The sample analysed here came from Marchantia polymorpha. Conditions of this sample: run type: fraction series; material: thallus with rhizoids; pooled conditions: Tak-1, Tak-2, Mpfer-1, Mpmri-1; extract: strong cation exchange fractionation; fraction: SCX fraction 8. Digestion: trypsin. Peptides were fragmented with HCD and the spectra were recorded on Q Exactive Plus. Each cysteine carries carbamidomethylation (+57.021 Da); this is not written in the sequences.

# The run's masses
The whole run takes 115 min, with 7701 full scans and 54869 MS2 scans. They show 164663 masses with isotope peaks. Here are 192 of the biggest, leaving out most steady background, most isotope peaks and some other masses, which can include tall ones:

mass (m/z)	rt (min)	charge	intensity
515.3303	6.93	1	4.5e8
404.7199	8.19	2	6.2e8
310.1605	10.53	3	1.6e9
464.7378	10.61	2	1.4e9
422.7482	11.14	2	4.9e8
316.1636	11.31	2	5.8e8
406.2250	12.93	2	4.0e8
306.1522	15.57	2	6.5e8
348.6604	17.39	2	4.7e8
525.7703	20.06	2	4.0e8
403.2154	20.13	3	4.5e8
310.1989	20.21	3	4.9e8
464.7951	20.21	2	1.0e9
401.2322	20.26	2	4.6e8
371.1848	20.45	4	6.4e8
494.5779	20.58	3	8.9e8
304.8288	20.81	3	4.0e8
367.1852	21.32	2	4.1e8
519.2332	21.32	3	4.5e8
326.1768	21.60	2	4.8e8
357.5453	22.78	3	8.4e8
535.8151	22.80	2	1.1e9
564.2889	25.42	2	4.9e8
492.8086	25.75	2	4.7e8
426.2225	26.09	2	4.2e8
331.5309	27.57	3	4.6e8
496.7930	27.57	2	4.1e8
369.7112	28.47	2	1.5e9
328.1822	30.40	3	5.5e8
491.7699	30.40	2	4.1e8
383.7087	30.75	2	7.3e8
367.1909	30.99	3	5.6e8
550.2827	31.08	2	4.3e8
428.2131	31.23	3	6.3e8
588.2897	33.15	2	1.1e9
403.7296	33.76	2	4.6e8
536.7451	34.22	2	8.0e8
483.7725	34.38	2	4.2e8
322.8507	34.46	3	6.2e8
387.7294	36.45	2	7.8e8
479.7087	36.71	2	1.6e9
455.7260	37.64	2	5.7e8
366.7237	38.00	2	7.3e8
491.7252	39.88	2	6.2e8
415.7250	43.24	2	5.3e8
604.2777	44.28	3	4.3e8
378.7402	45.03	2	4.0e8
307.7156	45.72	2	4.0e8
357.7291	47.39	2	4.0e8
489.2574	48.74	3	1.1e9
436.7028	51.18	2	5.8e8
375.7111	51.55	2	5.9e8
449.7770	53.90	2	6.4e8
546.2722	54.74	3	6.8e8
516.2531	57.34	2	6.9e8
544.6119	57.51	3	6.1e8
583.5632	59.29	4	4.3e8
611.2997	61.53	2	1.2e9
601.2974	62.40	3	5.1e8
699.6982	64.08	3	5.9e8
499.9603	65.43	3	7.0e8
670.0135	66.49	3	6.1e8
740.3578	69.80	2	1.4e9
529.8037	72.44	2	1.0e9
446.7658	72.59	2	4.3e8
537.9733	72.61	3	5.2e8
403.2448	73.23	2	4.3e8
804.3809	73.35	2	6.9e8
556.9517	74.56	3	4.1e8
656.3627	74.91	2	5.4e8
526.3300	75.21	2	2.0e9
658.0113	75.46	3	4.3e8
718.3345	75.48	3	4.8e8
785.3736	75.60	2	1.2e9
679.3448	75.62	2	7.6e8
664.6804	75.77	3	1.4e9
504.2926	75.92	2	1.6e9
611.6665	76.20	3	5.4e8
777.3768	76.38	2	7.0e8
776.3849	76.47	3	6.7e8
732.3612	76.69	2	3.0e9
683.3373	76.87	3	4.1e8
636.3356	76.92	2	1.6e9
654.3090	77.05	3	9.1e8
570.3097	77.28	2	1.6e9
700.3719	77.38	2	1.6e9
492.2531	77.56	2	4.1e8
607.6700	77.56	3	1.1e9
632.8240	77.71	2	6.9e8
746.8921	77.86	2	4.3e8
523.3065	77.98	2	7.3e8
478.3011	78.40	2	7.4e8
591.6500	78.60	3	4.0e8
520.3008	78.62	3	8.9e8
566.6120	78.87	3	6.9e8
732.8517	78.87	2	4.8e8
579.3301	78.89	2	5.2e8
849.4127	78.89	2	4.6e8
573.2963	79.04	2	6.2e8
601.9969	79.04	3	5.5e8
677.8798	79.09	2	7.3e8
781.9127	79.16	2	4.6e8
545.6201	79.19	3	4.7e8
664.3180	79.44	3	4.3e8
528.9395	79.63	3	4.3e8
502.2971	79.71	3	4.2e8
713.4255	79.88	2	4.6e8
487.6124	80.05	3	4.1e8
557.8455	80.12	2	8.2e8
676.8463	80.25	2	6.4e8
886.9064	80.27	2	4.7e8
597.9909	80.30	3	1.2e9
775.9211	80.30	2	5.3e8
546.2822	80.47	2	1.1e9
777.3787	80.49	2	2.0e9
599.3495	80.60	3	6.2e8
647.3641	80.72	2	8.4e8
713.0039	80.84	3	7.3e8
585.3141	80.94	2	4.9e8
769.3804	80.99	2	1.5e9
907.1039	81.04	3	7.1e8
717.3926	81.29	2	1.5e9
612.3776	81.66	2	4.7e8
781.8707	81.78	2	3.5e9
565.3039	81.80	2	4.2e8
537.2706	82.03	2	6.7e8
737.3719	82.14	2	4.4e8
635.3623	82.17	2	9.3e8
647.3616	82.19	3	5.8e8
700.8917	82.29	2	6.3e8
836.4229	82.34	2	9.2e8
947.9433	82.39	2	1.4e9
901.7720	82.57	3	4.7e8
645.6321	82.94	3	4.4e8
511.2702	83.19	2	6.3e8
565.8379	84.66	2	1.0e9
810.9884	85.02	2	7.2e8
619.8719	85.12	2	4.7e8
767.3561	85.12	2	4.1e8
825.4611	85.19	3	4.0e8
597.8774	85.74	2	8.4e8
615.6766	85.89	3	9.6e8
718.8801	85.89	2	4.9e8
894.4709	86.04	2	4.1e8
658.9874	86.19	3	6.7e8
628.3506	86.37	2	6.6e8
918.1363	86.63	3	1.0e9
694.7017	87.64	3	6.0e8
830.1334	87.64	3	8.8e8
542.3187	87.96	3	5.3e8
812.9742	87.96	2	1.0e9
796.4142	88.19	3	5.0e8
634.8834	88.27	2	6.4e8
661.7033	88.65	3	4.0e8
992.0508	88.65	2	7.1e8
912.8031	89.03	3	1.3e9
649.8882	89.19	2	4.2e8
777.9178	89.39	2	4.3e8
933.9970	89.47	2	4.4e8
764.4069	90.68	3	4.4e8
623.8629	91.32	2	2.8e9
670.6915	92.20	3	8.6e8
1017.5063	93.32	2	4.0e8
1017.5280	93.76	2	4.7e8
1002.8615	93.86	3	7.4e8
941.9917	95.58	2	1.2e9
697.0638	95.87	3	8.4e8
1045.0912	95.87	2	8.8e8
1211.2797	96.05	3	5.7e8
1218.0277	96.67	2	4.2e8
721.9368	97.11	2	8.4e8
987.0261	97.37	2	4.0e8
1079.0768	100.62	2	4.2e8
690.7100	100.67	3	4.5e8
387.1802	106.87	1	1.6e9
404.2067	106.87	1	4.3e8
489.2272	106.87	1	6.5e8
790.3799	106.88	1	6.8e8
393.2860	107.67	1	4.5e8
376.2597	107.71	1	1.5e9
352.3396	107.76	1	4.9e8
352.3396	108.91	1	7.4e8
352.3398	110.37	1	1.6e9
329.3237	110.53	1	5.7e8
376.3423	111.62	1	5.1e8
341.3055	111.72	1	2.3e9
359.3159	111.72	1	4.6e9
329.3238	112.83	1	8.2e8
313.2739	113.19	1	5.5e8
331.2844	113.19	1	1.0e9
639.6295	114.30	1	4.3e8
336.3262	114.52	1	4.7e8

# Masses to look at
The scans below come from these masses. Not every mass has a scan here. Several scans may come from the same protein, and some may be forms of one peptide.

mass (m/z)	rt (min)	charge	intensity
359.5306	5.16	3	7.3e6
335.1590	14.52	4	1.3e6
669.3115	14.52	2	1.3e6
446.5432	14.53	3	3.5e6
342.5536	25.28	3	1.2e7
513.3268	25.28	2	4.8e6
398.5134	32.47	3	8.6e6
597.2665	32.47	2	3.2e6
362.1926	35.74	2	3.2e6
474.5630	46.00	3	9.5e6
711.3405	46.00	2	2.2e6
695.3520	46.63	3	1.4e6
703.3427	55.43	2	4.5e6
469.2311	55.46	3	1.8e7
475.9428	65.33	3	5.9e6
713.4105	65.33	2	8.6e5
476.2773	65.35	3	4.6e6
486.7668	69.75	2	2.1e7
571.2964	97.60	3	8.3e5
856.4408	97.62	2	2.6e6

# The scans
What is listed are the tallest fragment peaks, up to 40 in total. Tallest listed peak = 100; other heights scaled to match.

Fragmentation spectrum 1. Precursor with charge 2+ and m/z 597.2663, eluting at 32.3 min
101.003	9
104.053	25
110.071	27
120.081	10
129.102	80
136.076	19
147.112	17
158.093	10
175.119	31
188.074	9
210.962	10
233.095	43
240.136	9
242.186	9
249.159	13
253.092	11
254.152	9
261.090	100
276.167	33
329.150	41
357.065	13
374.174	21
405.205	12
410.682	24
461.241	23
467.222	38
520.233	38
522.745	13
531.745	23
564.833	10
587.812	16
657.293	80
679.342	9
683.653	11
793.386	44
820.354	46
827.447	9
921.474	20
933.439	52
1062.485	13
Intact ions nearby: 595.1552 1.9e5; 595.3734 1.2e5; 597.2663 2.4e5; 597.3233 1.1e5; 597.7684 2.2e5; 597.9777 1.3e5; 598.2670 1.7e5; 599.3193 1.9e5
Putative peptide: MELYHDETR
Confidence in the match: 99%
Marked peaks: y(1) (175.12), y(2) (276.17), y(3) (405.21), y(4) (520.23), y(5) (657.29), y(5)^2+ (329.15), y(6) (820.35), y(6)^2+ (410.68), y(7) (933.44), y(7)^2+ (467.22), y(8) (1062.49), y(8)^2+ (531.75), b(2) (261.09), b(3) (374.17), y(1)-17 (158.09), y(8)-18^2+ (522.75), a(2) (233.10), HD internal (253.09), Imm-M (104.05), Imm-H (110.07), Imm-Y (136.08)

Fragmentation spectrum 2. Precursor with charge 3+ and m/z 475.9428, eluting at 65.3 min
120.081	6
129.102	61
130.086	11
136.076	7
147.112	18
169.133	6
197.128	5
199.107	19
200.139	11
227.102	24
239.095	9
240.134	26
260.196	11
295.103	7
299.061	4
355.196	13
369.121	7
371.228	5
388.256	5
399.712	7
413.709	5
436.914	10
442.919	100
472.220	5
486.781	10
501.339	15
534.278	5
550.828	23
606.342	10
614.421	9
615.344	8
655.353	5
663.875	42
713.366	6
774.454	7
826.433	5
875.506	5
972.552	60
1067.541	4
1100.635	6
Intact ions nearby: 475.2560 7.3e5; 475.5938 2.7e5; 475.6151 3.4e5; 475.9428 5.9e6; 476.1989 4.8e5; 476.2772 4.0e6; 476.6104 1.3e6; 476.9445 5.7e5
Putative peptide: VPEKPTCLLQLK
Confidence in the match: 99%
Marked peaks: y(1) (147.11), y(2) (260.20), y(3) (388.26), y(4) (501.34), y(5) (614.42), y(6) (774.45), y(7) (875.51), y(8) (972.55), y(8)^2+ (486.78), y(9)^2+ (550.83), y(10)^2+ (615.34), y(11)^2+ (663.88), y(11)^3+ (442.92), b(2) (197.13), y(1)-18 (129.10), y(1)-17 (130.09), y(3)-17 (371.23), y(10)-18^2+ (606.34), a(2) (169.13), PT internal (199.11), PE internal (227.10), PEK internal (355.20), PTCL internal (472.22), PTCLLQ internal (713.37)

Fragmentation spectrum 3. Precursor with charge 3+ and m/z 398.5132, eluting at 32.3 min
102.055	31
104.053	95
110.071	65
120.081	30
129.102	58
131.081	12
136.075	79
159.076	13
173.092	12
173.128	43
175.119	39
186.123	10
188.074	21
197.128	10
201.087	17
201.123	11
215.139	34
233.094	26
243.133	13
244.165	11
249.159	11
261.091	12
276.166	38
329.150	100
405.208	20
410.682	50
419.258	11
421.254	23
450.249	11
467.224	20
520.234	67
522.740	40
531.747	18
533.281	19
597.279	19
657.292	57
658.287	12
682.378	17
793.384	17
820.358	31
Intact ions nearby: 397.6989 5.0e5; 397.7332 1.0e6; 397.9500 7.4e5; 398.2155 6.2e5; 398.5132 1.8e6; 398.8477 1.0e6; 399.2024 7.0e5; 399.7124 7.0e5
Same neutral mass as scan 1, in a different charge state and at about the same time. The peaks in common include that scan's y(3), y(4), y(5), y(5)^2+, y(6), y(6)^2+, y(7)^2+ and y(8)^2+.
Putative peptide: MELYHDETR
Confidence in the match: 99%
Marked peaks: y(1) (175.12), y(2) (276.17), y(3) (405.21), y(4) (520.23), y(5) (657.29), y(5)^2+ (329.15), y(6) (820.36), y(6)^2+ (410.68), y(7)^2+ (467.22), y(8)^2+ (531.75), b(2) (261.09), y(8)-18^2+ (522.74), a(2) (233.09), EL-28 internal (215.14), EL internal (243.13), Imm-E (102.06), Imm-M (104.05), Imm-H (110.07), Imm-Y (136.08)

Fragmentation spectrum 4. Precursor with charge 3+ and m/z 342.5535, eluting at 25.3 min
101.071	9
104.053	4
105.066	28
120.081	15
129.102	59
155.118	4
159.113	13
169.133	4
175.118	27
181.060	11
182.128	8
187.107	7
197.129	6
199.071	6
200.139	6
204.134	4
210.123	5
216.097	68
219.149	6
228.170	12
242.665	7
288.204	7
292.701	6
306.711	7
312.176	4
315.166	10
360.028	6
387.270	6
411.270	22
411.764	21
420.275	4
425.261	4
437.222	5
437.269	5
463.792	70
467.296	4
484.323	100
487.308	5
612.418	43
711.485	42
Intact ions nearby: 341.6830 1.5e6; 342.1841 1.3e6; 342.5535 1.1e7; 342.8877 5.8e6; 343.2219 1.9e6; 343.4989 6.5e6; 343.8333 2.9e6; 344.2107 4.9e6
Putative peptide: VSQVKPVIR
Confidence in the match: 99%
Marked peaks: y(1) (175.12), y(2) (288.20), y(3) (387.27), y(4) (484.32), y(4)^2+ (242.67), y(5) (612.42), y(5)^2+ (306.71), y(6) (711.49), y(7)^2+ (420.28), y(8)^2+ (463.79), b(2) (187.11), b(3) (315.17), y(4)-17 (467.30), y(7)-17^2+ (411.76), a(2) (159.11), PV-28 internal (169.13), PV internal (197.13), SQ internal (216.10), VK internal (228.17), Imm-Q (101.07)

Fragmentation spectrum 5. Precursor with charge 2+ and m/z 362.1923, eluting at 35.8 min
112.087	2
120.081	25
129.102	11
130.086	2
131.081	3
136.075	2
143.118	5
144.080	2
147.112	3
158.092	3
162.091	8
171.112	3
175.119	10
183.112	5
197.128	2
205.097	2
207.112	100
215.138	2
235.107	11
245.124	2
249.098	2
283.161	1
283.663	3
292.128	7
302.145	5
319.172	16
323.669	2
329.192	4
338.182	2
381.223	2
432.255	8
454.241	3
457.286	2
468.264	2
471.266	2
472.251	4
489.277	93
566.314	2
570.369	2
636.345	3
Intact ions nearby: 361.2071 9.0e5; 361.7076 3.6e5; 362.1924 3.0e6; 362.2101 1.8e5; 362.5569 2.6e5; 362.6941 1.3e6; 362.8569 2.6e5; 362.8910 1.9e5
Putative peptide: SFGLGSR
Confidence in the match: 98%
Marked peaks: y(1) (175.12), y(3) (319.17), y(4) (432.26), y(5) (489.28), y(6) (636.35), b(2) (235.11), b(3) (292.13), y(1)-17 (158.09), y(2)-17 (245.12), y(3)-17 (302.15), y(5)-18 (471.27), y(5)-17 (472.25), a(2) (207.11), GL-28 internal (143.12), GL internal (171.11), FG internal (205.10), Imm-R-17 (112.09), Imm-F (120.08)

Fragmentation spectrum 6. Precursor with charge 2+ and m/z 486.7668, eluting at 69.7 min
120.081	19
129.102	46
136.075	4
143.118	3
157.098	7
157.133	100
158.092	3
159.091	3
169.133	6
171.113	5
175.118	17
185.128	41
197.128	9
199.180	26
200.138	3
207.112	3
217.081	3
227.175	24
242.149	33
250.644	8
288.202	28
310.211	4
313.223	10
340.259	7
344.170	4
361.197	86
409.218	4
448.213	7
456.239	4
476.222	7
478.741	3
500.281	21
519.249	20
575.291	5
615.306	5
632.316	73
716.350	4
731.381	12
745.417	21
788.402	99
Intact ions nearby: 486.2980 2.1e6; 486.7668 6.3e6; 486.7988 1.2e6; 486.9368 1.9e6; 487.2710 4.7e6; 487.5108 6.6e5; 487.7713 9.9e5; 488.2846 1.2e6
Putative peptide: ALGVGVDWR
Confidence in the match: 99%
Marked peaks: y(1) (175.12), y(2) (361.20), y(3) (476.22), y(4) (575.29), y(5) (632.32), y(6) (731.38), y(7) (788.40), b(2) (185.13), b(3) (242.15), y(1)-17 (158.09), y(2)-17 (344.17), a(2) (157.13), GV-28 internal (129.10), LG-28 internal (143.12), GV internal (157.10), LG internal (171.11), Imm-W (159.09)

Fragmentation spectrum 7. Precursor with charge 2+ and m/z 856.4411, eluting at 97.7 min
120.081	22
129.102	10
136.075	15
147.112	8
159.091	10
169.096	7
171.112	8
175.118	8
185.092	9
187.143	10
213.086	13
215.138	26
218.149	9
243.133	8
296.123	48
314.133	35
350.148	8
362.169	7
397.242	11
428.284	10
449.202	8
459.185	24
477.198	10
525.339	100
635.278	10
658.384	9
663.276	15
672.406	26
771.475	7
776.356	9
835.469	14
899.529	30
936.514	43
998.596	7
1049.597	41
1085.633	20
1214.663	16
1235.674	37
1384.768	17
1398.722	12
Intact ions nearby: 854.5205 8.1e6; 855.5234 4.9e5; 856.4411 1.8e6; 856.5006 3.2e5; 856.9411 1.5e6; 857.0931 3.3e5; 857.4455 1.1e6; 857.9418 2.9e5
Putative peptide: DPTYWLTYFPPLAK
Confidence in the match: 99%
Marked peaks: y(1) (147.11), y(2) (218.15), y(4) (428.28), y(5) (525.34), y(6) (672.41), y(7) (835.47), y(8) (936.51), y(9) (1049.60), y(10) (1235.67), y(11) (1398.72), b(2) (213.09), b(3) (314.13), b(4) (477.20), b(5) (663.28), b(6) (776.36), y(1)-18 (129.10), b(3)-18 (296.12), b(4)-18 (459.19), a(2) (185.09), a(4) (449.20), a(5) (635.28), LT-28 internal (187.14), LT internal (215.14), YW internal (350.15), PTY internal (362.17), Imm-F (120.08), Imm-Y (136.08), Imm-W (159.09)

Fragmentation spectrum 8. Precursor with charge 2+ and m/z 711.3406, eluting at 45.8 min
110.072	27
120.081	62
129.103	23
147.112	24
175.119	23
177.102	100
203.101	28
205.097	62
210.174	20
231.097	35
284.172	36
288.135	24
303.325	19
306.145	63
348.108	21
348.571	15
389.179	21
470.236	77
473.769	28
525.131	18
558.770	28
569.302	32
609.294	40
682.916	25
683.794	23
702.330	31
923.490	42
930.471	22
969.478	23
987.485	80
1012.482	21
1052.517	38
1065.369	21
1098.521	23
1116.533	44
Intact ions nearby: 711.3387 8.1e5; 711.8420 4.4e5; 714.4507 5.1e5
Putative peptide: GFTEGTM(ox)LVGEHK
Confidence in the match: 99%
Marked peaks: y(1) (147.11), y(2) (284.17), y(4) (470.24), y(5) (569.30), y(8) (930.47), y(9) (987.49), y(10) (1116.53), y(10)^2+ (558.77), y(11)^2+ (609.29), b(2) (205.10), b(3) (306.15), y(1)-18 (129.10), y(9)-64 (923.49), y(9)-18 (969.48), y(10)-18 (1098.52), b(3)-18 (288.14), a(2) (177.10), precursor-18^2+ (702.33), TE-28 internal (203.10), TE internal (231.10), Imm-H (110.07), Imm-F (120.08)

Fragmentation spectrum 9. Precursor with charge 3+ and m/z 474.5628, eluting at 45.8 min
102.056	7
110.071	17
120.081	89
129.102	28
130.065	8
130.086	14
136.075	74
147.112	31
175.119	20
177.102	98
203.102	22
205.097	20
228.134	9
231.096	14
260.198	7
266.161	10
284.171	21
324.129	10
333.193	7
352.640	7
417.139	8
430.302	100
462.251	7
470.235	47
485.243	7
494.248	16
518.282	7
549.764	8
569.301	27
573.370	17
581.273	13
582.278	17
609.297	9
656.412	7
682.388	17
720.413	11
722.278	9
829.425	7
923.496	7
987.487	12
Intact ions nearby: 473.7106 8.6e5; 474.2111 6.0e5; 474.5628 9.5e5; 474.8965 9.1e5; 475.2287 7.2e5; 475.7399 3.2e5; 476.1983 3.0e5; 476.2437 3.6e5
Same neutral mass as scan 8, at another charge and at about the same time. Recurring here: that scan's b(2), y(1), y(2), y(4), y(5), y(9) and y(11)^2+.
Putative peptide: GFTEGTM(ox)LVGEHK
Confidence in the match: 99%
Marked peaks: y(1) (147.11), y(2) (284.17), y(4) (470.24), y(5) (569.30), y(6) (682.39), y(7) (829.43), y(9) (987.49), y(9)^2+ (494.25), y(11)^2+ (609.30), b(2) (205.10), y(1)-18 (129.10), y(1)-17 (130.09), y(2)-18 (266.16), y(9)-64 (923.50), y(9)-64^2+ (462.25), y(9)-18^2+ (485.24), y(10)-18^2+ (549.76), b(7)-18 (722.28), a(2) (177.10), TE-28 internal (203.10), TE internal (231.10), GEH internal (324.13), Imm-E (102.06), Imm-H (110.07), Imm-F (120.08)

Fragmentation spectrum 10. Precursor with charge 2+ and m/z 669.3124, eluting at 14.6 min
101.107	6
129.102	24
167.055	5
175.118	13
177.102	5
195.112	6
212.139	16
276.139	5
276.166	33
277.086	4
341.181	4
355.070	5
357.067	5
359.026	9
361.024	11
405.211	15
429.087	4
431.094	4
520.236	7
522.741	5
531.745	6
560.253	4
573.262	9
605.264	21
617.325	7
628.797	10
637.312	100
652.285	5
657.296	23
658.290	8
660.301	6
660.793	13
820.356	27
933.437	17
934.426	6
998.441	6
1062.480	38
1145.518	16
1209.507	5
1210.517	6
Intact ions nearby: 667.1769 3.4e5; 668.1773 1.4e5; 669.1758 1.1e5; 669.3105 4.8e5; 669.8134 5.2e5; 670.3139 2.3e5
Against scan 1, this peptide measures about 144.09 Da heavier. The peaks in common include scan 1's y(2), y(3), y(4), y(5), y(6), y(7), y(8) and y(8)^2+.
Putative peptide: KM(ox)ELYHDETR
Confidence in the match: 99%
Marked peaks: y(1) (175.12), y(2) (276.17), y(3) (405.21), y(4) (520.24), y(5) (657.30), y(6) (820.36), y(7) (933.44), y(8) (1062.48), y(8)^2+ (531.75), y(9) (1209.51), y(9)^2+ (605.26), b(2) (276.14), y(8)-18^2+ (522.74), y(9)-64 (1145.52), y(9)-64^2+ (573.26), b(2)-64 (212.14), b(3)-64 (341.18), b(5)-64 (617.33), a(1) (101.11), precursor-64^2+ (637.31), precursor-18^2+ (660.30), precursor-17^2+ (660.79), M(ox)E internal (277.09), y(9) iso1 (1210.52)

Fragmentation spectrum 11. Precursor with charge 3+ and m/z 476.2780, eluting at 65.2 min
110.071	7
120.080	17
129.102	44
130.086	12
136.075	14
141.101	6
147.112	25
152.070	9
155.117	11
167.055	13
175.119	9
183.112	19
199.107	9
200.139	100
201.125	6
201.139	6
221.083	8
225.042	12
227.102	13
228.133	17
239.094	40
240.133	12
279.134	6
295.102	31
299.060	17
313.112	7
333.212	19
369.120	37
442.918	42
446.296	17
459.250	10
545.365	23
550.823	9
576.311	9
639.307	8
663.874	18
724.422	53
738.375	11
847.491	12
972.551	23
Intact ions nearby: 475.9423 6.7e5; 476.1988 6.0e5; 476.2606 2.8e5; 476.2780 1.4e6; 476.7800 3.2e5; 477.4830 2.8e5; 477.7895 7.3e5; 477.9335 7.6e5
Putative peptide: VPEKPTCLLQLK picked at isotope +1
Confidence in the match: 85%
Also possible: something unlisted - 15%
Marked peaks: y(1) (147.11), y(8) (972.55), y(9)^2+ (550.82), y(11)^2+ (663.87), y(11)^3+ (442.92), y(1)-18 (129.10), y(1)-17 (130.09)

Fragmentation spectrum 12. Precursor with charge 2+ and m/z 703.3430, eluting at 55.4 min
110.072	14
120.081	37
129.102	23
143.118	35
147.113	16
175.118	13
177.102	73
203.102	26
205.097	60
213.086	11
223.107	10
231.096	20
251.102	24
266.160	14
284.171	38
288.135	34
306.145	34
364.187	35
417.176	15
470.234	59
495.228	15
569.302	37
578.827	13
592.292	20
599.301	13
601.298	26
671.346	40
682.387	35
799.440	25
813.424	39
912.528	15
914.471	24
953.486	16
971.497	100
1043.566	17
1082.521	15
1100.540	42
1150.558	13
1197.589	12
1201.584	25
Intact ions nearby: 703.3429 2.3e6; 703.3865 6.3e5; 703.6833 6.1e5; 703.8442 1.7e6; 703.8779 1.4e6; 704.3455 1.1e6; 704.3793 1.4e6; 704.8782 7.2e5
Against scan 9, this peptide measures about 16.00 Da lighter. The peaks in common include scan 9's b(2), y(1), y(2), y(4), y(5) and y(6). Moved by the same mass, divided by the ion's charge: scan 9's y(7) to 813.42, y(9) to 971.50, y(11)^2+ to 601.30.
Putative peptide: GFTEGTMLVGEHK
Confidence in the match: 99%
Marked peaks: y(1) (147.11), y(2) (284.17), y(4) (470.23), y(5) (569.30), y(6) (682.39), y(7) (813.42), y(8) (914.47), y(9) (971.50), y(10) (1100.54), y(11) (1201.58), y(11)^2+ (601.30), b(2) (205.10), b(3) (306.15), y(1)-18 (129.10), y(2)-18 (266.16), y(9)-18 (953.49), y(10)-18 (1082.52), y(11)-18^2+ (592.29), b(3)-18 (288.14), b(4)-18 (417.18), a(2) (177.10), TE-28 internal (203.10), TE-18 internal (213.09), TE internal (231.10), Imm-H (110.07), Imm-F (120.08)

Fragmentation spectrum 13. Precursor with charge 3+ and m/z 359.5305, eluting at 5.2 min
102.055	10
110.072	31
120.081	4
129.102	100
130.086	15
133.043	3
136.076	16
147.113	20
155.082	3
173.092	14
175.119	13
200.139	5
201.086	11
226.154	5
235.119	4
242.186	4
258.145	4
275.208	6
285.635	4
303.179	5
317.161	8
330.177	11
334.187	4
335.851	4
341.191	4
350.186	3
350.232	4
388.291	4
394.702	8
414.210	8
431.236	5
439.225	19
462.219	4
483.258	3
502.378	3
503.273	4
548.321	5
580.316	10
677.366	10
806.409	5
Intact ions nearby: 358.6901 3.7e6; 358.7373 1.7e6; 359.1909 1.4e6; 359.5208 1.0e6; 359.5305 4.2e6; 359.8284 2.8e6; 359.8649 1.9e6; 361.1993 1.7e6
Putative peptide: AKAEECLKK
Confidence in the match: 99%
Marked peaks: y(1) (147.11), y(2) (275.21), y(3) (388.29), y(4) (548.32), y(5) (677.37), y(6) (806.41), y(7)^2+ (439.23), y(8)^2+ (503.27), y(8)^3+ (335.85), b(2) (200.14), y(1)-18 (129.10), y(1)-17 (130.09), y(5)-18^2+ (330.18), y(6)-18^2+ (394.70), Imm-E (102.06), Imm-C(cam) (133.04)

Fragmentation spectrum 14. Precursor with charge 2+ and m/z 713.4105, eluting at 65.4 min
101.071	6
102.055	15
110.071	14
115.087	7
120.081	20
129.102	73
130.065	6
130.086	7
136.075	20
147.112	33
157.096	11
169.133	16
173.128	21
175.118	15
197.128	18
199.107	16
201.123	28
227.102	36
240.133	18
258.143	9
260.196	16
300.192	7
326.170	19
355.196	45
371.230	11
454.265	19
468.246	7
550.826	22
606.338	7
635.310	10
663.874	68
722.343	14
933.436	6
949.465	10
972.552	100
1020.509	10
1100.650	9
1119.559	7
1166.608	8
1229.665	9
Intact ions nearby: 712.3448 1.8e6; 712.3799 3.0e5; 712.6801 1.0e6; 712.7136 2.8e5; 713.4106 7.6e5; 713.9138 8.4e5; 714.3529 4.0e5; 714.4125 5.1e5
The same neutral mass as scan 2, in a different charge state and at about the same time. Recurring here: that scan's b(2), y(1), y(2), y(8), y(9)^2+ and y(11)^2+.
Putative peptide: VPEKPTCLLQLK
Confidence in the match: 99%
Marked peaks: y(1) (147.11), y(2) (260.20), y(8) (972.55), y(9) (1100.65), y(9)^2+ (550.83), y(11)^2+ (663.87), b(2) (197.13), b(3) (326.17), b(4) (454.27), y(1)-18 (129.10), y(1)-17 (130.09), y(3)-17 (371.23), y(10)-18^2+ (606.34), a(2) (169.13), PT internal (199.11), PE internal (227.10), EK-18 internal (240.13), EK internal (258.14), PEK internal (355.20), Imm-Q (101.07), Imm-E (102.06)

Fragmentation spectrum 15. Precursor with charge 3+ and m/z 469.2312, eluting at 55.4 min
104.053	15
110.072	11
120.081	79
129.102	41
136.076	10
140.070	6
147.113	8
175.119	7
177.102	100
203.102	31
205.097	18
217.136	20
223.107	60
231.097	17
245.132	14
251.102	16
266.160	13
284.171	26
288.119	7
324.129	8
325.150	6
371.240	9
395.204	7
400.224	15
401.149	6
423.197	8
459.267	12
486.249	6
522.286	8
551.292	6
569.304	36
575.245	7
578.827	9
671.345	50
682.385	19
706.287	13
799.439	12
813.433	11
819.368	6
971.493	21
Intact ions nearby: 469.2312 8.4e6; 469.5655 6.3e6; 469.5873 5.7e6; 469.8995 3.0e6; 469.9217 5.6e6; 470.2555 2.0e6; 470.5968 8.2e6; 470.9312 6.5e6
The same neutral mass as scan 12, in a different charge state and at about the same time. The peaks in common include scan 12's b(2), y(1), y(2), y(5), y(6), y(7) and y(9).
Putative peptide: GFTEGTMLVGEHK
Confidence in the match: 99%
Marked peaks: y(1) (147.11), y(2) (284.17), y(5) (569.30), y(6) (682.39), y(7) (813.43), y(9) (971.49), y(9)^2+ (486.25), b(2) (205.10), y(1)-18 (129.10), y(2)-18 (266.16), y(3)-18 (395.20), y(5)-18 (551.29), b(6)-18 (575.25), b(7)-18 (706.29), b(8)-18 (819.37), a(2) (177.10), TE-28 internal (203.10), ML-28 internal (217.14), TE internal (231.10), ML internal (245.13), TEG internal (288.12), GEH internal (324.13), VGEH internal (423.20), Imm-M (104.05), Imm-H (110.07), Imm-F (120.08)

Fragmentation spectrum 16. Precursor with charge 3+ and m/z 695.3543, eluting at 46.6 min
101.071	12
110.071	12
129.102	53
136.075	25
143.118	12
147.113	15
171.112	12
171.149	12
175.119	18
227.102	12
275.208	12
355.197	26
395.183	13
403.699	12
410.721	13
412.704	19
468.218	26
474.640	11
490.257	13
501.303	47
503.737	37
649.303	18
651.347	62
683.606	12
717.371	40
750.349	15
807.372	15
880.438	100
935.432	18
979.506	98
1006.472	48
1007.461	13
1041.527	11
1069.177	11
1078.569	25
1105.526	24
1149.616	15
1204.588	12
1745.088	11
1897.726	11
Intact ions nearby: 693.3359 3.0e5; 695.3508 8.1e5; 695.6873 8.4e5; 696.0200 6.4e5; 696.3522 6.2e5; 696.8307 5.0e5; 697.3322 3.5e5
Putative peptide: KMM(ox)LETGQAVVYSEPEKK
Confidence in the match: 60%
Also possible: KM(ox)MLETGQAVVYSEPEKK - 40%
Marked peaks, assuming the first: y(1) (147.11), y(2) (275.21), y(4) (501.30), y(6) (717.37), y(7) (880.44), y(8) (979.51), y(8)^2+ (490.26), y(9) (1078.57), y(10) (1149.62), b(5) (649.30), b(6) (750.35), b(7) (807.37), b(8) (935.43), b(8)^2+ (468.22), b(9) (1006.47), b(9)^2+ (503.74), b(10) (1105.53), b(11) (1204.59), y(1)-18 (129.10), b(7)-18^2+ (395.18), AV-28 internal (143.12), AV internal (171.11), EP internal (227.10), PEK internal (355.20), Imm-Q (101.07), Imm-Y (136.08)

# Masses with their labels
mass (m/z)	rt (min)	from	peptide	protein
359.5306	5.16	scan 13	AKAEECLKK	leucine--tRNA ligase (A0A176VR86)
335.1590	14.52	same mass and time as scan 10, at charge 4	KM(ox)ELYHDETR	leucine--tRNA ligase (A0A176VR86)
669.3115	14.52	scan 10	KM(ox)ELYHDETR	leucine--tRNA ligase (A0A176VR86)
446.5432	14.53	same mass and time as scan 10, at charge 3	KM(ox)ELYHDETR	leucine--tRNA ligase (A0A176VR86)
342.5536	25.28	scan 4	VSQVKPVIR	leucine--tRNA ligase (A0A176VR86)
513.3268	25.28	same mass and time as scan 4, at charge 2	VSQVKPVIR	leucine--tRNA ligase (A0A176VR86)
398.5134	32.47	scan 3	MELYHDETR	leucine--tRNA ligase (A0A176VR86)
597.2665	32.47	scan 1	MELYHDETR	leucine--tRNA ligase (A0A176VR86)
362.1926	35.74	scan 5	SFGLGSR	leucine--tRNA ligase (A0A176VR86)
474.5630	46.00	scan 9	GFTEGTM(ox)LVGEHK	leucine--tRNA ligase (A0A176VR86)
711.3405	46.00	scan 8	GFTEGTM(ox)LVGEHK	leucine--tRNA ligase (A0A176VR86)
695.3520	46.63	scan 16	KMM(ox)LETGQAVVYSEPEKK (site uncertain)	leucine--tRNA ligase (A0A176VR86)
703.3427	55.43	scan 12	GFTEGTMLVGEHK	leucine--tRNA ligase (A0A176VR86)
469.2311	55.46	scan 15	GFTEGTMLVGEHK	leucine--tRNA ligase (A0A176VR86)
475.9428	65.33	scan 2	VPEKPTCLLQLK	leucine--tRNA ligase (A0A176VR86)
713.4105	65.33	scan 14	VPEKPTCLLQLK	leucine--tRNA ligase (A0A176VR86)
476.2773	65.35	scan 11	VPEKPTCLLQLK picked at isotope +1	leucine--tRNA ligase (A0A176VR86)
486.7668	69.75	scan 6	ALGVGVDWR	leucine--tRNA ligase (A0A176VR86)
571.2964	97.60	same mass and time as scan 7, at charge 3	DPTYWLTYFPPLAK	leucine--tRNA ligase (A0A176VR86)
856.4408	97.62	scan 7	DPTYWLTYFPPLAK	leucine--tRNA ligase (A0A176VR86)

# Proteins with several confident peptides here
- Scans 1, 2, 3, 4, 5, 6, 7, 8, 9, 10, 11, 12, 13, 14, 15 and 16: 10 peptides of leucine--tRNA ligase (AXG93_2423s1010, A0A176VR86). These scans cover residues 204-217, 222-230, 370-381, 499-511, 515-541, 569-586 and 604-610 of its 1131 residues.